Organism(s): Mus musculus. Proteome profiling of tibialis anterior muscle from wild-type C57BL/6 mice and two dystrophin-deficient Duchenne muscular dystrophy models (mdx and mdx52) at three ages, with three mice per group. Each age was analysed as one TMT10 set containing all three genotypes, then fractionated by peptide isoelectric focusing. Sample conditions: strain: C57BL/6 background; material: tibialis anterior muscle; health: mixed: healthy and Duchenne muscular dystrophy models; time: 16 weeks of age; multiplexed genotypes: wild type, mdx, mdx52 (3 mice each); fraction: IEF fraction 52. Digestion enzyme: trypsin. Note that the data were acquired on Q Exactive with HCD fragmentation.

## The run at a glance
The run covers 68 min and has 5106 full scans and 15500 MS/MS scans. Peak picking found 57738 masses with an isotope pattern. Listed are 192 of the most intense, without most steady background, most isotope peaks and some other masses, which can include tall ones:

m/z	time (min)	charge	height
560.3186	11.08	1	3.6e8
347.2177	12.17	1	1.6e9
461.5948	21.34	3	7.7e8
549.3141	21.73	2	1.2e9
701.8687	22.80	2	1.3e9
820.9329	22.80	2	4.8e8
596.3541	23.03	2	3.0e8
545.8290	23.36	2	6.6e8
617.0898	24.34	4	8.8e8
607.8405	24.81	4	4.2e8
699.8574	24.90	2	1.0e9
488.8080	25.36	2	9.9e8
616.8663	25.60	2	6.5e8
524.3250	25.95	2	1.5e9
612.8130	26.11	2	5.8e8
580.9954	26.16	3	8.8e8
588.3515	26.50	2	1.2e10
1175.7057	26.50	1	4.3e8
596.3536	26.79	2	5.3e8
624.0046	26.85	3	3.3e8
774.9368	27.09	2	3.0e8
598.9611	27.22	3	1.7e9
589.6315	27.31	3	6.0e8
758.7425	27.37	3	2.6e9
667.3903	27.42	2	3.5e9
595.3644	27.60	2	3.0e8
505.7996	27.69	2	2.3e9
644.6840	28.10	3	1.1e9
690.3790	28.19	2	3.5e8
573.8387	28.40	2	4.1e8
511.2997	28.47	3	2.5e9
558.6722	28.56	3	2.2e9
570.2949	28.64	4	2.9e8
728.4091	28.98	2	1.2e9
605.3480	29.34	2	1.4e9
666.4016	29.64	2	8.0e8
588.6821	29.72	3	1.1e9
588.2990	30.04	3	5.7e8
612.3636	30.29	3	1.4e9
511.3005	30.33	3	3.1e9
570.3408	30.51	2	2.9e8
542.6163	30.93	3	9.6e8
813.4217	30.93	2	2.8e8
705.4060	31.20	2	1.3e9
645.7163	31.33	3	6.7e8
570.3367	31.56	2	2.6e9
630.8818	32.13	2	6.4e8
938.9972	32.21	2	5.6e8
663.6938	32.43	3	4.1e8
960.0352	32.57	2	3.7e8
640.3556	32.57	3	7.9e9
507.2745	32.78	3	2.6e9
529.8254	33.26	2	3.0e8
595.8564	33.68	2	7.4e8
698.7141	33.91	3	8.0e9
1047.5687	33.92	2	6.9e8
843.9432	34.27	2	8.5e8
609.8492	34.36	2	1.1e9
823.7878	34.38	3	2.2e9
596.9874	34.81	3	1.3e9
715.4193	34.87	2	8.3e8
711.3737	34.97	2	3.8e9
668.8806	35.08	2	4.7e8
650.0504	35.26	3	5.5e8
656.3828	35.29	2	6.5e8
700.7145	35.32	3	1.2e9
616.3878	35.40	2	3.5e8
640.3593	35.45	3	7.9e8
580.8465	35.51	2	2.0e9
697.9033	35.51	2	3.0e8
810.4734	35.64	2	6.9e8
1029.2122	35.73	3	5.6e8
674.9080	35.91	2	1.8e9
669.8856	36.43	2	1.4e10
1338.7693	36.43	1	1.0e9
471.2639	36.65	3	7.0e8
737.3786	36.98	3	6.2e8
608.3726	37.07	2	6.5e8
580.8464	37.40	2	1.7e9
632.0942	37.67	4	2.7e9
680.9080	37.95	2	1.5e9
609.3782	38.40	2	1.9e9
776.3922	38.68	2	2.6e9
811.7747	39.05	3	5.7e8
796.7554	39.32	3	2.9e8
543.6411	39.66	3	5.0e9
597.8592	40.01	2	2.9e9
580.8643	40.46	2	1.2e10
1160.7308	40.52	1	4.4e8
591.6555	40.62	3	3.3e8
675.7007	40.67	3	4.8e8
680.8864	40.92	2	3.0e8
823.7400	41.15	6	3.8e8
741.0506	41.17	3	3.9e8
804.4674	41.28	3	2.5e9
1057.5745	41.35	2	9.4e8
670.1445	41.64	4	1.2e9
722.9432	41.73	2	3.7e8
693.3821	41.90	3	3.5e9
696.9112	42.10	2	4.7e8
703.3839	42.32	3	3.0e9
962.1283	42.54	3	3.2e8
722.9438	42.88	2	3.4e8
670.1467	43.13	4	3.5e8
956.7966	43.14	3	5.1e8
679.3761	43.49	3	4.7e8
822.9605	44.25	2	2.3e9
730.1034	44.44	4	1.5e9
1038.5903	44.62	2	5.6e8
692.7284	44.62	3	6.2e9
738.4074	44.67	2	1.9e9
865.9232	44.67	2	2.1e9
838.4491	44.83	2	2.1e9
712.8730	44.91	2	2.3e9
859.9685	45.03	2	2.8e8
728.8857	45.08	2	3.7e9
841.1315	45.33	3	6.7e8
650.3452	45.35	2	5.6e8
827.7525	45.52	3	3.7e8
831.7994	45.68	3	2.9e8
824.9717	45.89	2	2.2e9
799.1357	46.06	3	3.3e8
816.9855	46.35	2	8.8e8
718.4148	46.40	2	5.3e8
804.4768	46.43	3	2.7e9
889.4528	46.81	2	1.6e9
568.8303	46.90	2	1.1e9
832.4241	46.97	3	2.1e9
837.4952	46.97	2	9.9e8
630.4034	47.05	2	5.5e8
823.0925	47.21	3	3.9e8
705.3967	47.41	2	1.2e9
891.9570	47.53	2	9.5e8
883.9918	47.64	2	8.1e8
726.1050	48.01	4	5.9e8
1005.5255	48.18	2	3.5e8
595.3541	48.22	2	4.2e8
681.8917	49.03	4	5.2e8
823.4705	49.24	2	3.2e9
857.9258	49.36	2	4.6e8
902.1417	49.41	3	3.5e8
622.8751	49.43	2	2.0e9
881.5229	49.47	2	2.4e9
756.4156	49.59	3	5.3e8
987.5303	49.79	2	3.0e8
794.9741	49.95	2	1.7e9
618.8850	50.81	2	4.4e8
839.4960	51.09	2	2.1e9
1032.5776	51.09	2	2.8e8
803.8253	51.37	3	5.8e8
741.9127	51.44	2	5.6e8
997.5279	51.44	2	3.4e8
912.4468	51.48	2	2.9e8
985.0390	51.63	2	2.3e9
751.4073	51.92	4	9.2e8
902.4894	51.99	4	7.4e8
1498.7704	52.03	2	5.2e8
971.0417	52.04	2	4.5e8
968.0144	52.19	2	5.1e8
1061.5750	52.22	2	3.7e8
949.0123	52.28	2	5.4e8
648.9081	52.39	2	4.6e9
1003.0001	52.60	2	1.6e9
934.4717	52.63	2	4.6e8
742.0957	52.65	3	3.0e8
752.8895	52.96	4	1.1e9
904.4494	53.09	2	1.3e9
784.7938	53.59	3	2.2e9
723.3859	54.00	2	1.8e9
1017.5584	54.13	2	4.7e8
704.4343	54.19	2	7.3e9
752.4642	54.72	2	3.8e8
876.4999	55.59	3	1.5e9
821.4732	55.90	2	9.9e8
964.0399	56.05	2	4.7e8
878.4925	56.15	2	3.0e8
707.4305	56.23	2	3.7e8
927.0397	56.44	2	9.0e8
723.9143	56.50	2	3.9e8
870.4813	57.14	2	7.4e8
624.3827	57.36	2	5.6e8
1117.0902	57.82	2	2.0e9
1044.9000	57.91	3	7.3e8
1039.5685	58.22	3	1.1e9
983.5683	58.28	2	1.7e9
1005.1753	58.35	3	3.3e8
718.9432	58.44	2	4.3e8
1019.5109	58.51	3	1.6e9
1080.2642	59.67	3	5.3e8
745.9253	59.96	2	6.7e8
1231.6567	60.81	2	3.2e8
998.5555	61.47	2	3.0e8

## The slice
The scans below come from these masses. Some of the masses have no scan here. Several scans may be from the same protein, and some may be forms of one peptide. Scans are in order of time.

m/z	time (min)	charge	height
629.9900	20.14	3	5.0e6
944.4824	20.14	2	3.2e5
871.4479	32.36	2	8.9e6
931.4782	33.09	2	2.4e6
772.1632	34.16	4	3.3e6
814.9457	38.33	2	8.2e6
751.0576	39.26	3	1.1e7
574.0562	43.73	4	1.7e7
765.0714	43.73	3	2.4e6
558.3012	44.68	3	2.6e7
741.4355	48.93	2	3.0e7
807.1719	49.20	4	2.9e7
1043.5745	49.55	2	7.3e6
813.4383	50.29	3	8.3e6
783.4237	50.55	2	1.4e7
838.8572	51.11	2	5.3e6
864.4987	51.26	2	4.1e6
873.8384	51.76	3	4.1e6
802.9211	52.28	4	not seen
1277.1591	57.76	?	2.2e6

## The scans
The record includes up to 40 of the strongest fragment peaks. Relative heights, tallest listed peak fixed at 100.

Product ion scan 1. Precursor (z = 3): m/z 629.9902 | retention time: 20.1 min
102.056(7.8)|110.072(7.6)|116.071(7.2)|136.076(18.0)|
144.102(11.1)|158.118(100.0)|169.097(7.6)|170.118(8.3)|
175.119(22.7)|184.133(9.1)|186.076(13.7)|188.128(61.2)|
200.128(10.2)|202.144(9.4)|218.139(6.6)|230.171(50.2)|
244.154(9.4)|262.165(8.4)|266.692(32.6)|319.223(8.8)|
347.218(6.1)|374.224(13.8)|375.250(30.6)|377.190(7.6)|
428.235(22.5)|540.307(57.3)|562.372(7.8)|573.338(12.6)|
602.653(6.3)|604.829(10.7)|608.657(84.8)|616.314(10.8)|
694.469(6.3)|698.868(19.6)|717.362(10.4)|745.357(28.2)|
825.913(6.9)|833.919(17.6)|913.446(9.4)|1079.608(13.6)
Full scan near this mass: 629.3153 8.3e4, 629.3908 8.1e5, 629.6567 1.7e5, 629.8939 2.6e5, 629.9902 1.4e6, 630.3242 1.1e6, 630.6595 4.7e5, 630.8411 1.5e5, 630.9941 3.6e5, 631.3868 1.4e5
First choice: [TMT6plex]-M[Oxidation]DSTEPAYSEK[TMT6plex]R (very likely, 90%)
From: Elongation factor 1-alpha 2 (Eef1a2, P62631)
Marked peaks:
102.056(7.8) "E immonium"|110.072(7.6) "unassigned"|116.071(7.2) "unassigned"|136.076(18.0) "Y immonium"|
144.102(11.1) "unassigned"|158.118(100.0) "unassigned"|169.097(7.6) "unassigned"|170.118(8.3) "unassigned"|
175.119(22.7) "y1"|184.133(9.1) "unassigned"|186.076(13.7) "unassigned"|188.128(61.2) "unassigned"|
200.128(10.2) "unassigned"|202.144(9.4) "unassigned"|218.139(6.6) "unassigned"|230.171(50.2) "tag ion"|
244.154(9.4) "unassigned"|262.165(8.4) "unassigned"|266.692(32.6) "y2++"|319.223(8.8) "unassigned"|
347.218(6.1) "unassigned"|374.224(13.8) "unassigned"|375.250(30.6) "unassigned"|377.190(7.6) "unassigned"|
428.235(22.5) "b2-CH4SO"|540.307(57.3) "y7++"|562.372(7.8) "unassigned"|573.338(12.6) "unassigned"|
602.653(6.3) "unassigned"|604.829(10.7) "y8++"|608.657(84.8) "parent-CH4SO+++"|616.314(10.8) "b4-CH4SO"|
694.469(6.3) "unassigned"|698.868(19.6) "y10++"|717.362(10.4) "unassigned"|745.357(28.2) "b5-CH4SO"|
825.913(6.9) "unassigned"|833.919(17.6) "unassigned"|913.446(9.4) "b7-CH4SO"|1079.608(13.6) "y7"

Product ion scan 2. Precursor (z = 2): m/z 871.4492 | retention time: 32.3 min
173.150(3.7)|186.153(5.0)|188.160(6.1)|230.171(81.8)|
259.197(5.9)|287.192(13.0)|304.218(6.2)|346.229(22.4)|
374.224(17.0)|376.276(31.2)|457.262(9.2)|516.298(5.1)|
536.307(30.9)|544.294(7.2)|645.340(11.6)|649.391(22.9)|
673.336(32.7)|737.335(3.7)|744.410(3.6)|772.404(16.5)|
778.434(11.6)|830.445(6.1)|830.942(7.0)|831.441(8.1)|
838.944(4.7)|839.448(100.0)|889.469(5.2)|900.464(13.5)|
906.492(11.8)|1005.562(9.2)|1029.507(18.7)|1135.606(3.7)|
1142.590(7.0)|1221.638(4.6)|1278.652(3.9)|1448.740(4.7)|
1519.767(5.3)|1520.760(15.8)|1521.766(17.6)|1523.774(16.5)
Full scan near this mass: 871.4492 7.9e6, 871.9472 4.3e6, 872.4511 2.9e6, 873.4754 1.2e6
First choice: [TMT6plex]-GSM[Oxidation]SEVQELC[Carbamidomethyl]K[TMT6plex] (near certain, 99%)
From: Troponin I, fast skeletal muscle (Tnni2, P13412)
Marked peaks:
173.150(3.7) "unassigned"|186.153(5.0) "unassigned"|188.160(6.1) "unassigned"|230.171(81.8) "tag ion"|
259.197(5.9) "a1"|287.192(13.0) "b1"|304.218(6.2) "unassigned"|346.229(22.4) "a2"|
374.224(17.0) "b2"|376.276(31.2) "y1"|457.262(9.2) "b3-CH4SO"|516.298(5.1) "unassigned"|
536.307(30.9) "y2"|544.294(7.2) "b4-CH4SO"|645.340(11.6) "unassigned"|649.391(22.9) "y3"|
673.336(32.7) "b5-CH4SO"|737.335(3.7) "b5"|744.410(3.6) "unassigned"|772.404(16.5) "b6-CH4SO"|
778.434(11.6) "y4"|830.445(6.1) "unassigned"|830.942(7.0) "unassigned"|831.441(8.1) "unassigned"|
838.944(4.7) "unassigned"|839.448(100.0) "parent-CH4SO++"|889.469(5.2) "y5-NH3"|900.464(13.5) "b7-CH4SO"|
906.492(11.8) "y5"|1005.562(9.2) "y6"|1029.507(18.7) "b8-CH4SO"|1135.606(3.7) "unassigned"|
1142.590(7.0) "b9-CH4SO"|1221.638(4.6) "y8"|1278.652(3.9) "unassigned"|1448.740(4.7) "unassigned"|
1519.767(5.3) "unassigned"|1520.760(15.8) "unassigned"|1521.766(17.6) "unassigned"|1523.774(16.5) "unassigned"

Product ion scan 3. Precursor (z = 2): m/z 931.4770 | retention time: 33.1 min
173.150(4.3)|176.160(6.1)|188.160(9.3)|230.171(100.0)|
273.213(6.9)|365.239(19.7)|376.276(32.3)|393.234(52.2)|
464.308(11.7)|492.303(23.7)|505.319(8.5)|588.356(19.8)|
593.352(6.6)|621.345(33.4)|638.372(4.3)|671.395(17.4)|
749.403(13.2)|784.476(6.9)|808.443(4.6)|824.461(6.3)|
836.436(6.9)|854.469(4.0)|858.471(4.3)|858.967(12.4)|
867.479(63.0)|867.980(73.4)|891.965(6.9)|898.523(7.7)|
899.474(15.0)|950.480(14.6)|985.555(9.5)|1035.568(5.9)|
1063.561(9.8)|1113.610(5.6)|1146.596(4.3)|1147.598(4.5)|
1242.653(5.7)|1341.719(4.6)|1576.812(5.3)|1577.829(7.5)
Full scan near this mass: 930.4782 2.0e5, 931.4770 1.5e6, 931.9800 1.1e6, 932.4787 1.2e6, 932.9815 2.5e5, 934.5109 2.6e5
First choice: [TMT6plex]-YVEQSNLM[Oxidation]M[Oxidation]EK[TMT6plex] (near certain, 99%)
From: FK506-binding protein 15 (Fkbp15, Q6P9Q6)
Marked peaks:
173.150(4.3) "unassigned"|176.160(6.1) "unassigned"|188.160(9.3) "unassigned"|230.171(100.0) "tag ion"|
273.213(6.9) "unassigned"|365.239(19.7) "a1"|376.276(32.3) "y1"|393.234(52.2) "b1"|
464.308(11.7) "a2"|492.303(23.7) "b2"|505.319(8.5) "y2"|588.356(19.8) "y3-CH4SO"|
593.352(6.6) "a3"|621.345(33.4) "b3"|638.372(4.3) "unassigned"|671.395(17.4) "unassigned"|
749.403(13.2) "b4"|784.476(6.9) "unassigned"|808.443(4.6) "a5"|824.461(6.3) "unassigned"|
836.436(6.9) "b5"|854.469(4.0) "unassigned"|858.471(4.3) "unassigned"|858.967(12.4) "unassigned"|
867.479(63.0) "unassigned"|867.980(73.4) "unassigned"|891.965(6.9) "unassigned"|898.523(7.7) "unassigned"|
899.474(15.0) "parent-CH4SO++"|950.480(14.6) "b6"|985.555(9.5) "unassigned"|1035.568(5.9) "a7"|
1063.561(9.8) "b7"|1113.610(5.6) "unassigned"|1146.596(4.3) "b8-CH4SO"|1147.598(4.5) "b8-CH4SO isotope"|
1242.653(5.7) "unassigned"|1341.719(4.6) "unassigned"|1576.812(5.3) "unassigned"|1577.829(7.5) "unassigned"

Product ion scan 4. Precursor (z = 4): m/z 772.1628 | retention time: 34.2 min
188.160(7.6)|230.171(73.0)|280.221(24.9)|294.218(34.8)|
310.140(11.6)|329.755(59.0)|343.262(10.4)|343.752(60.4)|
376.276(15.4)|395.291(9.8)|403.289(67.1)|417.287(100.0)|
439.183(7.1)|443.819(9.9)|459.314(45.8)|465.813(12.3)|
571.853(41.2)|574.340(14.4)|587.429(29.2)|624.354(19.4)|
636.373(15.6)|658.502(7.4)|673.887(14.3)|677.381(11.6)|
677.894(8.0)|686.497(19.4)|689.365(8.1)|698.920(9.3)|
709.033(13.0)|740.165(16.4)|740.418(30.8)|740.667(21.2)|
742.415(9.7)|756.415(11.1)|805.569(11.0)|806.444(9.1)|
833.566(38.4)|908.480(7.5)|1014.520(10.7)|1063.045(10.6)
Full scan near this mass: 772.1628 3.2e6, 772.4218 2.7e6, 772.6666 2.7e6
First choice: [TMT6plex]-K[TMT6plex]VFPPDEM[Oxidation]EQVSNK[TMT6plex]DDM[Oxidation]K[TMT6plex] (very likely, 90%)
From: Mitochondrial carrier homolog 1 (Mtch1, Q791T5)
Marked peaks:
188.160(7.6) "unassigned"|230.171(73.0) "tag ion"|280.221(24.9) "unassigned"|294.218(34.8) "b1++"|
310.140(11.6) "int PPD"|329.755(59.0) "unassigned"|343.262(10.4) "unassigned"|343.752(60.4) "b2++"|
376.276(15.4) "y1"|395.291(9.8) "unassigned"|403.289(67.1) "unassigned"|417.287(100.0) "b3++"|
439.183(7.1) "int PPDE"|443.819(9.9) "unassigned"|459.314(45.8) "y2-CH4SO"|465.813(12.3) "b4++"|
571.853(41.2) "b6++"|574.340(14.4) "y3-CH4SO"|587.429(29.2) "b1"|624.354(19.4) "unassigned"|
636.373(15.6) "b7++"|658.502(7.4) "a2"|673.887(14.3) "unassigned"|677.381(11.6) "unassigned"|
677.894(8.0) "unassigned"|686.497(19.4) "b2"|689.365(8.1) "y4-CH4SO"|698.920(9.3) "unassigned"|
709.033(13.0) "unassigned"|740.165(16.4) "unassigned"|740.418(30.8) "unassigned"|740.667(21.2) "unassigned"|
742.415(9.7) "unassigned"|756.415(11.1) "unassigned"|805.569(11.0) "a3"|806.444(9.1) "unassigned"|
833.566(38.4) "b3"|908.480(7.5) "unassigned"|1014.520(10.7) "unassigned"|1063.045(10.6) "unassigned"

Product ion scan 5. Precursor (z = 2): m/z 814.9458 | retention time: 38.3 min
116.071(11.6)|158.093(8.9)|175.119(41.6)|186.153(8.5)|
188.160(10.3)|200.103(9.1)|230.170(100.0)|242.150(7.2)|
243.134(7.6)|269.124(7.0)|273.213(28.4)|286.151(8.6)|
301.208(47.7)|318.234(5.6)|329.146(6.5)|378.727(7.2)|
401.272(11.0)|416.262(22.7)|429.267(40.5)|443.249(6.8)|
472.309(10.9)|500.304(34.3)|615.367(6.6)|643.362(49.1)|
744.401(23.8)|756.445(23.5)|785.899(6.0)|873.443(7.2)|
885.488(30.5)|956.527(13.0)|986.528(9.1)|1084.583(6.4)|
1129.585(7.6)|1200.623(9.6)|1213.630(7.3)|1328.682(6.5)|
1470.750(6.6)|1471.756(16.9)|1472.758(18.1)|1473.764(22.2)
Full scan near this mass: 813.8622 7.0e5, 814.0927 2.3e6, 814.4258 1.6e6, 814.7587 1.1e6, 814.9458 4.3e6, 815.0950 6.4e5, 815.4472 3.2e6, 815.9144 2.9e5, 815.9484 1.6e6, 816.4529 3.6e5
First choice: [TMT6plex]-AQAE[Methyl]LEAQELQR (very likely, 90%)
From: Plectin (Plec, Q9QXS1)
Marked peaks:
116.071(11.6) "unassigned"|158.093(8.9) "y1-NH3"|175.119(41.6) "y1"|186.153(8.5) "unassigned"|
188.160(10.3) "unassigned"|200.103(9.1) "int QA"|230.170(100.0) "tag ion"|242.150(7.2) "int LQ"|
243.134(7.6) "int LE"|269.124(7.0) "unassigned"|273.213(28.4) "a1"|286.151(8.6) "y2-NH3"|
301.208(47.7) "b1"|318.234(5.6) "unassigned"|329.146(6.5) "int EAQ"|378.727(7.2) "unassigned"|
401.272(11.0) "a2"|416.262(22.7) "y3"|429.267(40.5) "b2"|443.249(6.8) "unassigned"|
472.309(10.9) "a3"|500.304(34.3) "b3"|615.367(6.6) "a4"|643.362(49.1) "b4"|
744.401(23.8) "y6"|756.445(23.5) "b5"|785.899(6.0) "unassigned"|873.443(7.2) "y7"|
885.488(30.5) "b6"|956.527(13.0) "b7"|986.528(9.1) "y8"|1084.583(6.4) "b8"|
1129.585(7.6) "y9"|1200.623(9.6) "y10"|1213.630(7.3) "b9"|1328.682(6.5) "y11"|
1470.750(6.6) "unassigned"|1471.756(16.9) "unassigned"|1472.758(18.1) "unassigned"|1473.764(22.2) "unassigned"

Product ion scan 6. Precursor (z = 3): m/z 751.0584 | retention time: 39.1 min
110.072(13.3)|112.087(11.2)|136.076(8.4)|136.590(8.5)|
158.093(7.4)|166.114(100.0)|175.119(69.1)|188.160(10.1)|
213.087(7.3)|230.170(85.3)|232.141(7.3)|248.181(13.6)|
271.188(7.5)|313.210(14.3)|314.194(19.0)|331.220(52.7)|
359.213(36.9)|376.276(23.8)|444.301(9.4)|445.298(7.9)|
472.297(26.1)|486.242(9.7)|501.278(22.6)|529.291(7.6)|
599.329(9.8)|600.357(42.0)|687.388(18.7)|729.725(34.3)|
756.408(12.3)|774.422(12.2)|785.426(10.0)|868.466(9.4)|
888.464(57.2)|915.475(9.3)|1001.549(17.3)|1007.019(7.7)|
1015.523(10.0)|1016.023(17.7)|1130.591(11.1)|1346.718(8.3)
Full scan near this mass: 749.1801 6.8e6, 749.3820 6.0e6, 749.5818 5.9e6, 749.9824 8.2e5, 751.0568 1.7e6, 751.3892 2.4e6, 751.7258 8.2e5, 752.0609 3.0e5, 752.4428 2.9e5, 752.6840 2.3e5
First choice: [TMT6plex]-EIQSSNLETAM[Oxidation]SVIGDRR (near certain, 99%)
From: Huntingtin-interacting protein K (Hypk, Q9CR41)
Marked peaks:
110.072(13.3) "unassigned"|112.087(11.2) "R-NH3 immonium"|136.076(8.4) "unassigned"|136.590(8.5) "unassigned"|
158.093(7.4) "y1-NH3"|166.114(100.0) "y2++"|175.119(69.1) "y1"|188.160(10.1) "unassigned"|
213.087(7.3) "unassigned"|230.170(85.3) "tag ion"|232.141(7.3) "unassigned"|248.181(13.6) "unassigned"|
271.188(7.5) "unassigned"|313.210(14.3) "y2-H2O"|314.194(19.0) "y2-NH3"|331.220(52.7) "y2"|
359.213(36.9) "b1"|376.276(23.8) "unassigned"|444.301(9.4) "a2"|445.298(7.9) "unassigned"|
472.297(26.1) "b2"|486.242(9.7) "y4-NH3"|501.278(22.6) "unassigned"|529.291(7.6) "unassigned"|
599.329(9.8) "y5-NH3"|600.357(42.0) "b3"|687.388(18.7) "b4"|729.725(34.3) "parent-CH4SO+++"|
756.408(12.3) "b5-H2O"|774.422(12.2) "b5"|785.426(10.0) "y7-NH3"|868.466(9.4) "unassigned"|
888.464(57.2) "b6"|915.475(9.3) "unassigned"|1001.549(17.3) "b7"|1007.019(7.7) "unassigned"|
1015.523(10.0) "unassigned"|1016.023(17.7) "unassigned"|1130.591(11.1) "b8"|1346.718(8.3) "unassigned"

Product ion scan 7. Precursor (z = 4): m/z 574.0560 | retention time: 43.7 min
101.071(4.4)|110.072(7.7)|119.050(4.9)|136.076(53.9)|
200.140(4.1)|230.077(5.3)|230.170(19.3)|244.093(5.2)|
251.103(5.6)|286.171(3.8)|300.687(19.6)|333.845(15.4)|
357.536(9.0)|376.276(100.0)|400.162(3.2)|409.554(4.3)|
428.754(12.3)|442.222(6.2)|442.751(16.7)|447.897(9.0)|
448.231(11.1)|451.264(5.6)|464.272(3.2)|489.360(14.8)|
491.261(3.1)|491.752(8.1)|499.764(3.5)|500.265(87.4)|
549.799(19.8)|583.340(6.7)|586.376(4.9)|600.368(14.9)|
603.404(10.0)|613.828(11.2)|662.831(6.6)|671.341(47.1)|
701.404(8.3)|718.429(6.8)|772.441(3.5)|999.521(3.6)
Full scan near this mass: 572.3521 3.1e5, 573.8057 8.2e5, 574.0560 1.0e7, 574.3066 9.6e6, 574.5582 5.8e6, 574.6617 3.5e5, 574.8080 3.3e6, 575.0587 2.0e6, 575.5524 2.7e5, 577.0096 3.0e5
First choice: [TMT6plex]-RVDFHDVQDYADNIK[TMT6plex] (near certain, 99%)
From: Ras-related protein Rab-24 (Rab24, P35290)
Marked peaks:
101.071(4.4) "Q immonium"|110.072(7.7) "H immonium"|119.050(4.9) "unassigned"|136.076(53.9) "Y immonium"|
200.140(4.1) "unassigned"|230.077(5.3) "int DN"|230.170(19.3) "tag ion"|244.093(5.2) "int QD"|
251.103(5.6) "unassigned"|286.171(3.8) "unassigned"|300.687(19.6) "b3++"|333.845(15.4) "b6+++"|
357.536(9.0) "unassigned"|376.276(100.0) "y1"|400.162(3.2) "int DFH"|409.554(4.3) "b8+++"|
428.754(12.3) "unassigned"|442.222(6.2) "unassigned"|442.751(16.7) "b5++"|447.897(9.0) "b9+++"|
448.231(11.1) "b9+++ isotope"|451.264(5.6) "unassigned"|464.272(3.2) "unassigned"|489.360(14.8) "y2"|
491.261(3.1) "b6-H2O++"|491.752(8.1) "b6-NH3++"|499.764(3.5) "unassigned"|500.265(87.4) "b6++"|
549.799(19.8) "b7++"|583.340(6.7) "b3-NH3"|586.376(4.9) "y3-NH3"|600.368(14.9) "b3"|
603.404(10.0) "y3"|613.828(11.2) "b8++"|662.831(6.6) "b9-NH3++"|671.341(47.1) "b9++"|
701.404(8.3) "y4-NH3"|718.429(6.8) "y4"|772.441(3.5) "y5-NH3"|999.521(3.6) "b6"

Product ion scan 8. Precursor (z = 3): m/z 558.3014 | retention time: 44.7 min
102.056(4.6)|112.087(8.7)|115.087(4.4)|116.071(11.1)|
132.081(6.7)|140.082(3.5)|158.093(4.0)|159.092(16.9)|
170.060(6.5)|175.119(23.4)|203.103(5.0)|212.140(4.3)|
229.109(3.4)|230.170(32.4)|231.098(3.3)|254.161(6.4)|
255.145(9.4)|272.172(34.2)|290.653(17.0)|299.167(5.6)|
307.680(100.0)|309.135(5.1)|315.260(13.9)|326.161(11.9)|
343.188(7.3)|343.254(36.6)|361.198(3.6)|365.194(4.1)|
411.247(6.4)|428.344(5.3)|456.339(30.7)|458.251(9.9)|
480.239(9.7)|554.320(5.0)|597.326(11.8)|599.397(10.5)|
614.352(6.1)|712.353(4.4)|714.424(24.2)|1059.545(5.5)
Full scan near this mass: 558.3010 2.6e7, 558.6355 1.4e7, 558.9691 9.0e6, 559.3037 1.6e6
First choice: [TMT6plex]-LIE[Methyl]DTEDWRPR (very likely, 90%)
From: PDZ and LIM domain protein 5 (Pdlim5, Q8CI51)
Marked peaks:
102.056(4.6) "E immonium"|112.087(8.7) "R-NH3 immonium"|115.087(4.4) "unassigned"|116.071(11.1) "unassigned"|
132.081(6.7) "unassigned"|140.082(3.5) "unassigned"|158.093(4.0) "y1-NH3"|159.092(16.9) "W immonium"|
170.060(6.5) "unassigned"|175.119(23.4) "y1"|203.103(5.0) "int TE-CO"|212.140(4.3) "unassigned"|
229.109(3.4) "unassigned"|230.170(32.4) "tag ion"|231.098(3.3) "int TE"|254.161(6.4) "y2-H2O"|
255.145(9.4) "y2-NH3"|272.172(34.2) "y2"|290.653(17.0) "unassigned"|299.167(5.6) "y4-NH3++"|
307.680(100.0) "y4++"|309.135(5.1) "unassigned"|315.260(13.9) "a1"|326.161(11.9) "unassigned"|
343.188(7.3) "int WR"|343.254(36.6) "b1"|361.198(3.6) "unassigned"|365.194(4.1) "y5++"|
411.247(6.4) "y3-NH3"|428.344(5.3) "a2"|456.339(30.7) "b2"|458.251(9.9) "unassigned"|
480.239(9.7) "y7++"|554.320(5.0) "unassigned"|597.326(11.8) "y4-NH3"|599.397(10.5) "b3"|
614.352(6.1) "y4"|712.353(4.4) "y5-NH3"|714.424(24.2) "b4"|1059.545(5.5) "b7"

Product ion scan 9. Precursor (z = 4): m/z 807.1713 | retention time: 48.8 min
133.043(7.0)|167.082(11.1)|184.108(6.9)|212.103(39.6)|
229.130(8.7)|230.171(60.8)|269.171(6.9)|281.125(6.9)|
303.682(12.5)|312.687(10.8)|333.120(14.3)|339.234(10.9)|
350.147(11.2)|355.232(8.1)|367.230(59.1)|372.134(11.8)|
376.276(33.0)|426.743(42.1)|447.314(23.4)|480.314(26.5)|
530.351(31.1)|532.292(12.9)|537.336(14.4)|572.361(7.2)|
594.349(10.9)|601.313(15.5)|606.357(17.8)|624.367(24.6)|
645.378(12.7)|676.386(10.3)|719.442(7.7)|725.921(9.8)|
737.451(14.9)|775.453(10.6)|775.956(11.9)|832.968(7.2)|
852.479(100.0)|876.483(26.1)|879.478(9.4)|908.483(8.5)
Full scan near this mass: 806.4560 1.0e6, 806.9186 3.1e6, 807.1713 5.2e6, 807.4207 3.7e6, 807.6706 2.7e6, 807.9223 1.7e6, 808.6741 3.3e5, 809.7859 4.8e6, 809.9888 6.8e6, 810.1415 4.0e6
First choice: [TMT6plex]-HIGSIDPNC[Carbamidomethyl]SVSDVVK[TMT6plex]DAYDM[Oxidation]AK[TMT6plex] at M+1 (near certain, 99%)
From: [Pyruvate dehydrogenase (acetyl-transferring)] kinase isozyme 2, mitochondrial (Pdk2, Q9JK42)
Marked peaks:
133.043(7.0) "C(cam) immonium"|167.082(11.1) "unassigned"|184.108(6.9) "int PN-CO"|212.103(39.6) "int PN"|
229.130(8.7) "unassigned"|230.171(60.8) "tag ion"|269.171(6.9) "b3++"|281.125(6.9) "unassigned"|
303.682(12.5) "b4-H2O++"|312.687(10.8) "b4++"|333.120(14.3) "unassigned"|339.234(10.9) "a1"|
350.147(11.2) "unassigned"|355.232(8.1) "unassigned"|367.230(59.1) "b1"|372.134(11.8) "int PNC[Carbamidomethyl]"|
376.276(33.0) "y1"|426.743(42.1) "b6++"|447.314(23.4) "y2"|480.314(26.5) "b2"|
530.351(31.1) "y3-CH4SO"|532.292(12.9) "b8++"|537.336(14.4) "b3"|572.361(7.2) "int VK[TMT6plex]D"|
594.349(10.9) "y3"|601.313(15.5) "unassigned"|606.357(17.8) "b4-H2O"|624.367(24.6) "b4"|
645.378(12.7) "y4-CH4SO"|676.386(10.3) "unassigned"|719.442(7.7) "b5-H2O"|725.921(9.8) "unassigned"|
737.451(14.9) "b5"|775.453(10.6) "unassigned"|775.956(11.9) "unassigned"|832.968(7.2) "unassigned"|
852.479(100.0) "b6"|876.483(26.1) "y12-CH4SO++"|879.478(9.4) "y6-CH4SO"|908.483(8.5) "y12++"

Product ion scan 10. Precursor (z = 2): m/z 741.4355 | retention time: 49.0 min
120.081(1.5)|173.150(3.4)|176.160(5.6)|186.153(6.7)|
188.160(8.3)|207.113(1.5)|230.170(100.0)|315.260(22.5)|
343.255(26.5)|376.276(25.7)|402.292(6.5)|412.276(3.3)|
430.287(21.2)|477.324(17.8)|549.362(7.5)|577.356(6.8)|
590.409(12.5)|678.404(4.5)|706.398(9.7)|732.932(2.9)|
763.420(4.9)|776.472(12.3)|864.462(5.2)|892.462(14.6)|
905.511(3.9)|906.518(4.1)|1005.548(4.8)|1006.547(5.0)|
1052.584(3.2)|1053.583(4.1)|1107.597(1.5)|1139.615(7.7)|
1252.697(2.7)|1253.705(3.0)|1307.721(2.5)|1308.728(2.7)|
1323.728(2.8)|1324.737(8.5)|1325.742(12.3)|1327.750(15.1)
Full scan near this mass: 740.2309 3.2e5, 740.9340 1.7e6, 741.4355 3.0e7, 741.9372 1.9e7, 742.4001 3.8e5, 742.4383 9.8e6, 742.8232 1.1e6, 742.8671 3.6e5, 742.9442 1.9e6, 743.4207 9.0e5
First choice: [TMT6plex]-LSFEGELTK[TMT6plex] (near certain, 99%)
From: Pigment epithelium-derived factor (Serpinf1, P97298)
Marked peaks:
120.081(1.5) "F immonium"|173.150(3.4) "unassigned"|176.160(5.6) "unassigned"|186.153(6.7) "unassigned"|
188.160(8.3) "unassigned"|207.113(1.5) "unassigned"|230.170(100.0) "tag ion"|315.260(22.5) "a1"|
343.255(26.5) "b1"|376.276(25.7) "y1"|402.292(6.5) "a2"|412.276(3.3) "b2-H2O"|
430.287(21.2) "b2"|477.324(17.8) "y2"|549.362(7.5) "a3"|577.356(6.8) "b3"|
590.409(12.5) "y3"|678.404(4.5) "a4"|706.398(9.7) "b4"|732.932(2.9) "unassigned"|
763.420(4.9) "b5"|776.472(12.3) "y5"|864.462(5.2) "a6"|892.462(14.6) "b6"|
905.511(3.9) "y6"|906.518(4.1) "y6 isotope"|1005.548(4.8) "b7"|1006.547(5.0) "b7 isotope"|
1052.584(3.2) "y7"|1053.583(4.1) "y7 isotope"|1107.597(1.5) "unassigned"|1139.615(7.7) "y8"|
1252.697(2.7) "unassigned"|1253.705(3.0) "unassigned"|1307.721(2.5) "unassigned"|1308.728(2.7) "unassigned"|
1323.728(2.8) "unassigned"|1324.737(8.5) "unassigned"|1325.742(12.3) "unassigned"|1327.750(15.1) "unassigned"

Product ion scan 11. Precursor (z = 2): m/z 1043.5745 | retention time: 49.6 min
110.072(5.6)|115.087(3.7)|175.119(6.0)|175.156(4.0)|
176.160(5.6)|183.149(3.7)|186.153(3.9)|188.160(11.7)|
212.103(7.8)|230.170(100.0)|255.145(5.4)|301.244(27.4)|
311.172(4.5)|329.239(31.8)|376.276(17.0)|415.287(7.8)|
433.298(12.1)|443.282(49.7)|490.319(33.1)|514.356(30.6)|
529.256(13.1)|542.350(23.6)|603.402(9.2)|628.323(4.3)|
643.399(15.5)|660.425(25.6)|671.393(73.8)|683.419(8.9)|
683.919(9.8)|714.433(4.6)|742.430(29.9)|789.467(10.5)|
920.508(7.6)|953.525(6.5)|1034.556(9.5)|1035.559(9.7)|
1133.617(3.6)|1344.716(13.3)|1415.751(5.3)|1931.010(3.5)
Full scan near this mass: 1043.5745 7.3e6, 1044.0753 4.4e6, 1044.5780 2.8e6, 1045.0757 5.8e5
First choice: [TMT6plex]-VNVEAPNVNMEGLGGK[TMT6plex] (near certain, 99%)
From: AHNAK nucleoprotein (Ahnak, E9Q616)
Marked peaks:
110.072(5.6) "unassigned"|115.087(3.7) "unassigned"|175.119(6.0) "unassigned"|175.156(4.0) "unassigned"|
176.160(5.6) "unassigned"|183.149(3.7) "unassigned"|186.153(3.9) "unassigned"|188.160(11.7) "unassigned"|
212.103(7.8) "int PN"|230.170(100.0) "tag ion"|255.145(5.4) "unassigned"|301.244(27.4) "a1"|
311.172(4.5) "int PNV"|329.239(31.8) "b1"|376.276(17.0) "y1"|415.287(7.8) "a2"|
433.298(12.1) "y2"|443.282(49.7) "b2"|490.319(33.1) "y3"|514.356(30.6) "a3"|
529.256(13.1) "unassigned"|542.350(23.6) "b3"|603.402(9.2) "y4"|628.323(4.3) "unassigned"|
643.399(15.5) "y5-NH3"|660.425(25.6) "y5"|671.393(73.8) "b4"|683.419(8.9) "unassigned"|
683.919(9.8) "unassigned"|714.433(4.6) "a5"|742.430(29.9) "b5"|789.467(10.5) "y6"|
920.508(7.6) "y7"|953.525(6.5) "b7"|1034.556(9.5) "y8"|1035.559(9.7) "b8-NH3"|
1133.617(3.6) "y9"|1344.716(13.3) "y11"|1415.751(5.3) "y12"|1931.010(3.5) "unassigned"

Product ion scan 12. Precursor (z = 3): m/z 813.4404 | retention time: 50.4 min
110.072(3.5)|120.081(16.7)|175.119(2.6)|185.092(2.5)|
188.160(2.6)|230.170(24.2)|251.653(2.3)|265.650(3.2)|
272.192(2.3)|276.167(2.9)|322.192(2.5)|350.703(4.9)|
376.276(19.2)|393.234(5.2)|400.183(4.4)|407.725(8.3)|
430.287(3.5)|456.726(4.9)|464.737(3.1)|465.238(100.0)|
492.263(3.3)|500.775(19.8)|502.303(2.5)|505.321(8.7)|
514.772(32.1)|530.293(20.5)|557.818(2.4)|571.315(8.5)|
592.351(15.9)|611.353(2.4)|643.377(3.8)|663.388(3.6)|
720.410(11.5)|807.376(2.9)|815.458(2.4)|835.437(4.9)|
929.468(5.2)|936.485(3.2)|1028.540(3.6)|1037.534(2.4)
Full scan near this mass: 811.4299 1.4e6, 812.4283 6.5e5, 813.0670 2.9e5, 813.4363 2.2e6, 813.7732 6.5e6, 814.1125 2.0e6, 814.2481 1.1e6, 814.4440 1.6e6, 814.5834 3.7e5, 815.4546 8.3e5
First choice: [TMT6plex]-YHLGNDVILFTTDGASEK[TMT6plex] (near certain, 99%)
From: Beta-galactosidase (Glb1, P23780)
Marked peaks:
110.072(3.5) "H immonium"|120.081(16.7) "F immonium"|175.119(2.6) "unassigned"|185.092(2.5) "unassigned"|
188.160(2.6) "unassigned"|230.170(24.2) "tag ion"|251.653(2.3) "unassigned"|265.650(3.2) "b2++"|
272.192(2.3) "unassigned"|276.167(2.9) "unassigned"|322.192(2.5) "b3++"|350.703(4.9) "b4++"|
376.276(19.2) "y1"|393.234(5.2) "b1"|400.183(4.4) "int LGND"|407.725(8.3) "b5++"|
430.287(3.5) "unassigned"|456.726(4.9) "b6-NH3++"|464.737(3.1) "unassigned"|465.238(100.0) "b6++"|
492.263(3.3) "unassigned"|500.775(19.8) "unassigned"|502.303(2.5) "a2"|505.321(8.7) "y2"|
514.772(32.1) "b7++"|530.293(20.5) "b2"|557.818(2.4) "unassigned"|571.315(8.5) "b8++"|
592.351(15.9) "y3"|611.353(2.4) "unassigned"|643.377(3.8) "b3"|663.388(3.6) "y4"|
720.410(11.5) "y5"|807.376(2.9) "unassigned"|815.458(2.4) "unassigned"|835.437(4.9) "y6"|
929.468(5.2) "b6"|936.485(3.2) "y7"|1028.540(3.6) "b7"|1037.534(2.4) "y8"

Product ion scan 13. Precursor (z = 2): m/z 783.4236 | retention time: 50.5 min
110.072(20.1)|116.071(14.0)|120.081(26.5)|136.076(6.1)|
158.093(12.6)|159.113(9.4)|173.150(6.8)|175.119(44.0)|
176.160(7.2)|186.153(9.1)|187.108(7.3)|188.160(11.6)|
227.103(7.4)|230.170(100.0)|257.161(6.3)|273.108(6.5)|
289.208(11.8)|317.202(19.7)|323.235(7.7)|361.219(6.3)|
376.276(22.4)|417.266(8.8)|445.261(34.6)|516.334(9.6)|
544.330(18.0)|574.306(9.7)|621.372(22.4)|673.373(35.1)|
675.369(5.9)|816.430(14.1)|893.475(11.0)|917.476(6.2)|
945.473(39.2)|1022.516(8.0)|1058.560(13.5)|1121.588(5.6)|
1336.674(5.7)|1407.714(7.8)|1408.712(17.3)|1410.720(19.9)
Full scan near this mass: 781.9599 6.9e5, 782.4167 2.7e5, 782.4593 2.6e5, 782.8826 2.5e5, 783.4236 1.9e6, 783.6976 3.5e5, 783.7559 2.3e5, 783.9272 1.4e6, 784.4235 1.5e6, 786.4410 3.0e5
First choice: [TMT6plex]-SQVEE[Methyl]ELFSVR (very likely, 90%)
From: Plectin (Plec, Q9QXS1)
Marked peaks:
110.072(20.1) "unassigned"|116.071(14.0) "unassigned"|120.081(26.5) "F immonium"|136.076(6.1) "unassigned"|
158.093(12.6) "y1-NH3"|159.113(9.4) "int SV-CO"|173.150(6.8) "unassigned"|175.119(44.0) "y1"|
176.160(7.2) "unassigned"|186.153(9.1) "unassigned"|187.108(7.3) "int SV"|188.160(11.6) "unassigned"|
227.103(7.4) "unassigned"|230.170(100.0) "tag ion"|257.161(6.3) "y2-NH3"|273.108(6.5) "int EE[Methyl]"|
289.208(11.8) "a1"|317.202(19.7) "b1"|323.235(7.7) "unassigned"|361.219(6.3) "y3"|
376.276(22.4) "unassigned"|417.266(8.8) "a2"|445.261(34.6) "b2"|516.334(9.6) "a3"|
544.330(18.0) "b3"|574.306(9.7) "unassigned"|621.372(22.4) "y5"|673.373(35.1) "b4"|
675.369(5.9) "unassigned"|816.430(14.1) "b5"|893.475(11.0) "y7"|917.476(6.2) "a6"|
945.473(39.2) "b6"|1022.516(8.0) "y8"|1058.560(13.5) "b7"|1121.588(5.6) "y9"|
1336.674(5.7) "unassigned"|1407.714(7.8) "unassigned"|1408.712(17.3) "unassigned"|1410.720(19.9) "unassigned"

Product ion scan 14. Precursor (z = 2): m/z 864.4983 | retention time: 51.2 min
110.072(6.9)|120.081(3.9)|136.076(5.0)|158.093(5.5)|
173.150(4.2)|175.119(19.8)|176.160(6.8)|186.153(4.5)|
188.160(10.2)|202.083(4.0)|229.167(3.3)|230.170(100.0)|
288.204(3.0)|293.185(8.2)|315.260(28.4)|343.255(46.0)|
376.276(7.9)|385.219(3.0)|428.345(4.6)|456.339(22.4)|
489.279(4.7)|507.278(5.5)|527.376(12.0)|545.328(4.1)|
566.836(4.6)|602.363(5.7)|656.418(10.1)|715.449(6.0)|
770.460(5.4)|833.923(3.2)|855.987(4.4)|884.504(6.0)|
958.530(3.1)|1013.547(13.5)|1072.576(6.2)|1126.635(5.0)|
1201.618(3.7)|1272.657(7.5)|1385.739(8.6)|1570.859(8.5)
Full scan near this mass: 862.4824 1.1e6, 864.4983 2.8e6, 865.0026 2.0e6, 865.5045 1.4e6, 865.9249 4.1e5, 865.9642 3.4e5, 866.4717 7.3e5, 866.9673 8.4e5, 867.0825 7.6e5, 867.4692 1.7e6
First choice: [TMT6plex]-LLAENNEIISNIR (near certain, 99%)
From: Alpha-mannosidase 2 (Man2a1, P27046)
Marked peaks:
110.072(6.9) "unassigned"|120.081(3.9) "unassigned"|136.076(5.0) "unassigned"|158.093(5.5) "y1-NH3"|
173.150(4.2) "unassigned"|175.119(19.8) "y1"|176.160(6.8) "unassigned"|186.153(4.5) "unassigned"|
188.160(10.2) "unassigned"|202.083(4.0) "int SN"|229.167(3.3) "unassigned"|230.170(100.0) "tag ion"|
288.204(3.0) "y2"|293.185(8.2) "unassigned"|315.260(28.4) "a1"|343.255(46.0) "b1"|
376.276(7.9) "unassigned"|385.219(3.0) "y3-NH3"|428.345(4.6) "a2"|456.339(22.4) "b2"|
489.279(4.7) "y4"|507.278(5.5) "unassigned"|527.376(12.0) "b3"|545.328(4.1) "unassigned"|
566.836(4.6) "unassigned"|602.363(5.7) "y5"|656.418(10.1) "b4"|715.449(6.0) "y6"|
770.460(5.4) "b5"|833.923(3.2) "unassigned"|855.987(4.4) "parent-NH3++"|884.504(6.0) "b6"|
958.530(3.1) "y8"|1013.547(13.5) "b7"|1072.576(6.2) "y9"|1126.635(5.0) "b8"|
1201.618(3.7) "y10"|1272.657(7.5) "y11"|1385.739(8.6) "y12"|1570.859(8.5) "unassigned"

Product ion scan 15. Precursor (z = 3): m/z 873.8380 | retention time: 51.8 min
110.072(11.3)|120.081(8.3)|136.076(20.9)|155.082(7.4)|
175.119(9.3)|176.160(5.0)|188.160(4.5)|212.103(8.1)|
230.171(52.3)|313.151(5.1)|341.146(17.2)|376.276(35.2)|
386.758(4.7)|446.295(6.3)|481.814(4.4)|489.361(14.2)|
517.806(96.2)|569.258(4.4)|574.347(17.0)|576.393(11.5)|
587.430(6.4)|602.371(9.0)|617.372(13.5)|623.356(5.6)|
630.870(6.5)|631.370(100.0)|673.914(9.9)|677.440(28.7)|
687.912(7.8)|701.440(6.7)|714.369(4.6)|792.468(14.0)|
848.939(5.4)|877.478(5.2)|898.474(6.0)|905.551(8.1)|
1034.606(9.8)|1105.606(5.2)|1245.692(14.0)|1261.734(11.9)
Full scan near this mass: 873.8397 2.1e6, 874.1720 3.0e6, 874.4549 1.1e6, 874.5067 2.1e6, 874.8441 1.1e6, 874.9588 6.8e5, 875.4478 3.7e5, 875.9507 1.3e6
First choice: [TMT6plex]-K[TMT6plex]QGFDLNIPGGEIDTSLK[TMT6plex] (very likely, 90%) / [TMT6plex]-K[TMT6plex]QGFDLNIPGEGIDTSLK[TMT6plex] (long shot, 5%)
From: AHNAK nucleoprotein (Ahnak, E9Q616)
Marked peaks (first sequence):
110.072(11.3) "unassigned"|120.081(8.3) "F immonium"|136.076(20.9) "unassigned"|155.082(7.4) "int PG"|
175.119(9.3) "unassigned"|176.160(5.0) "unassigned"|188.160(4.5) "unassigned"|212.103(8.1) "int PGG"|
230.171(52.3) "tag ion"|313.151(5.1) "unassigned"|341.146(17.2) "int PGGE"|376.276(35.2) "y1"|
386.758(4.7) "b3++"|446.295(6.3) "unassigned"|481.814(4.4) "unassigned"|489.361(14.2) "y2"|
517.806(96.2) "b5++"|569.258(4.4) "int PGGEID"|574.347(17.0) "b6++"|576.393(11.5) "y3"|
587.430(6.4) "b1"|602.371(9.0) "unassigned"|617.372(13.5) "unassigned"|623.356(5.6) "unassigned"|
630.870(6.5) "unassigned"|631.370(100.0) "b7++"|673.914(9.9) "unassigned"|677.440(28.7) "y4"|
687.912(7.8) "b8++"|701.440(6.7) "unassigned"|714.369(4.6) "unassigned"|792.468(14.0) "y5"|
848.939(5.4) "unassigned"|877.478(5.2) "unassigned"|898.474(6.0) "unassigned"|905.551(8.1) "y6"|
1034.606(9.8) "b5"|1105.606(5.2) "unassigned"|1245.692(14.0) "y10"|1261.734(11.9) "b7"

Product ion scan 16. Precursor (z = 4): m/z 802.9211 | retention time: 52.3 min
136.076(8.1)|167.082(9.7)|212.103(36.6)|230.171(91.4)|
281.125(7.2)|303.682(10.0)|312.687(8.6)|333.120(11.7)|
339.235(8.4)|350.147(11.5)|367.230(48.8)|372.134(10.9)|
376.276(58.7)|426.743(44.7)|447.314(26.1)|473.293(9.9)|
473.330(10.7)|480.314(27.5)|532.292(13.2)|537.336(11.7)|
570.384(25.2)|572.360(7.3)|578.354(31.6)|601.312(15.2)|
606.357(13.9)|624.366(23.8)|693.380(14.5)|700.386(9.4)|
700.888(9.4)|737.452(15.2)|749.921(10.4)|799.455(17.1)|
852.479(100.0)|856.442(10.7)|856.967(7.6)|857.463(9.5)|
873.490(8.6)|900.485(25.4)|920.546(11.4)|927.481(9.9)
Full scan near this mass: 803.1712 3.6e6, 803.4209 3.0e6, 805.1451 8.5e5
First choice: [TMT6plex]-HIGSIDPNC[Carbamidomethyl]SVSDVVK[TMT6plex]DAYDMAK[TMT6plex] (near certain, 99%)
From: [Pyruvate dehydrogenase (acetyl-transferring)] kinase isozyme 2, mitochondrial (Pdk2, Q9JK42)
Marked peaks:
136.076(8.1) "Y immonium"|167.082(9.7) "unassigned"|212.103(36.6) "int PN"|230.171(91.4) "tag ion"|
281.125(7.2) "unassigned"|303.682(10.0) "b4-H2O++"|312.687(8.6) "b4++"|333.120(11.7) "unassigned"|
339.235(8.4) "a1"|350.147(11.5) "unassigned"|367.230(48.8) "b1"|372.134(10.9) "int PNC[Carbamidomethyl]"|
376.276(58.7) "y1"|426.743(44.7) "b6++"|447.314(26.1) "y2"|473.293(9.9) "int K[TMT6plex]D"|
473.330(10.7) "unassigned"|480.314(27.5) "b2"|532.292(13.2) "b8++"|537.336(11.7) "b3"|
570.384(25.2) "unassigned"|572.360(7.3) "int VK[TMT6plex]D"|578.354(31.6) "y3"|601.312(15.2) "unassigned"|
606.357(13.9) "b4-H2O"|624.366(23.8) "b4"|693.380(14.5) "y4"|700.386(9.4) "y8++"|
700.888(9.4) "y8++ isotope"|737.452(15.2) "b5"|749.921(10.4) "y9++"|799.455(17.1) "y10++"|
852.479(100.0) "b6"|856.442(10.7) "y5"|856.967(7.6) "y11++"|857.463(9.5) "y11++ isotope"|
873.490(8.6) "unassigned"|900.485(25.4) "y12++"|920.546(11.4) "unassigned"|927.481(9.9) "y6"

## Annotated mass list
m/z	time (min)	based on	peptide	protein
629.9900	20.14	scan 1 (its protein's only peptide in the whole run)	[TMT6plex]-M[Oxidation]DSTEPAYSEK[TMT6plex]R	Eef1a2 (rests on one peptide)
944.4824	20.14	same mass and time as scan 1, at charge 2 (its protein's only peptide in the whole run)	[TMT6plex]-M[Oxidation]DSTEPAYSEK[TMT6plex]R	Eef1a2 (rests on one peptide)
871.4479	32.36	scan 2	[TMT6plex]-GSM[Oxidation]SEVQELC[Carbamidomethyl]K[TMT6plex]	Tnni2
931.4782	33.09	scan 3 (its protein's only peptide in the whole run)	[TMT6plex]-YVEQSNLM[Oxidation]M[Oxidation]EK[TMT6plex]	Fkbp15 (rests on one peptide)
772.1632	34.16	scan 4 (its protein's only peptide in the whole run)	[TMT6plex]-K[TMT6plex]VFPPDEM[Oxidation]EQVSNK[TMT6plex]DDM[Oxidation]K[TMT6plex]	Mtch1 (rests on one peptide)
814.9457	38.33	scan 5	[TMT6plex]-AQAE[Methyl]LEAQELQR	Plec
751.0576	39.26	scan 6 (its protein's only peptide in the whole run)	[TMT6plex]-EIQSSNLETAM[Oxidation]SVIGDRR	Hypk (rests on one peptide)
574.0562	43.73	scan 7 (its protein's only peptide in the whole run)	[TMT6plex]-RVDFHDVQDYADNIK[TMT6plex]	Rab24 (rests on one peptide)
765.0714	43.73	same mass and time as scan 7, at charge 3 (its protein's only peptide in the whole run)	[TMT6plex]-RVDFHDVQDYADNIK[TMT6plex]	Rab24 (rests on one peptide)
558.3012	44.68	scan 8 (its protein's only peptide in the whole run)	[TMT6plex]-LIE[Methyl]DTEDWRPR	Pdlim5 (rests on one peptide)
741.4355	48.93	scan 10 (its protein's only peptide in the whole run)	[TMT6plex]-LSFEGELTK[TMT6plex]	Serpinf1 (rests on one peptide)
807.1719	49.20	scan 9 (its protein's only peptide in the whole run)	[TMT6plex]-HIGSIDPNC[Carbamidomethyl]SVSDVVK[TMT6plex]DAYDM[Oxidation]AK[TMT6plex] at M+1	Pdk2 (rests on one peptide)
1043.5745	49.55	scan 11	[TMT6plex]-VNVEAPNVNMEGLGGK[TMT6plex]	Ahnak
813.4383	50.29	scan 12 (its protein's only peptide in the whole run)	[TMT6plex]-YHLGNDVILFTTDGASEK[TMT6plex]	Glb1 (rests on one peptide)
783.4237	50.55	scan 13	[TMT6plex]-SQVEE[Methyl]ELFSVR	Plec
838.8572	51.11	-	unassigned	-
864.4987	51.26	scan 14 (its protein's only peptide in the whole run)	[TMT6plex]-LLAENNEIISNIR	Man2a1 (rests on one peptide)
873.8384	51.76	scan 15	[TMT6plex]-K[TMT6plex]QGFDLNIPGGEIDTSLK[TMT6plex]	Ahnak
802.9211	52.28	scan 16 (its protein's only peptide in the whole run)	[TMT6plex]-HIGSIDPNC[Carbamidomethyl]SVSDVVK[TMT6plex]DAYDMAK[TMT6plex]	Pdk2 (rests on one peptide)
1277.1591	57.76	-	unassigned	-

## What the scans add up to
- Scans 5 and 13: 2 peptides of Plectin (Plec, Q9QXS1). These scans cover residues 1529-1540 and 2369-2379 of its 4691 residues.
- Scans 11 and 15: 2 peptides of AHNAK nucleoprotein (Ahnak, E9Q616). These scans cover residues 665-680 and 4819-4836 of its 5656 residues.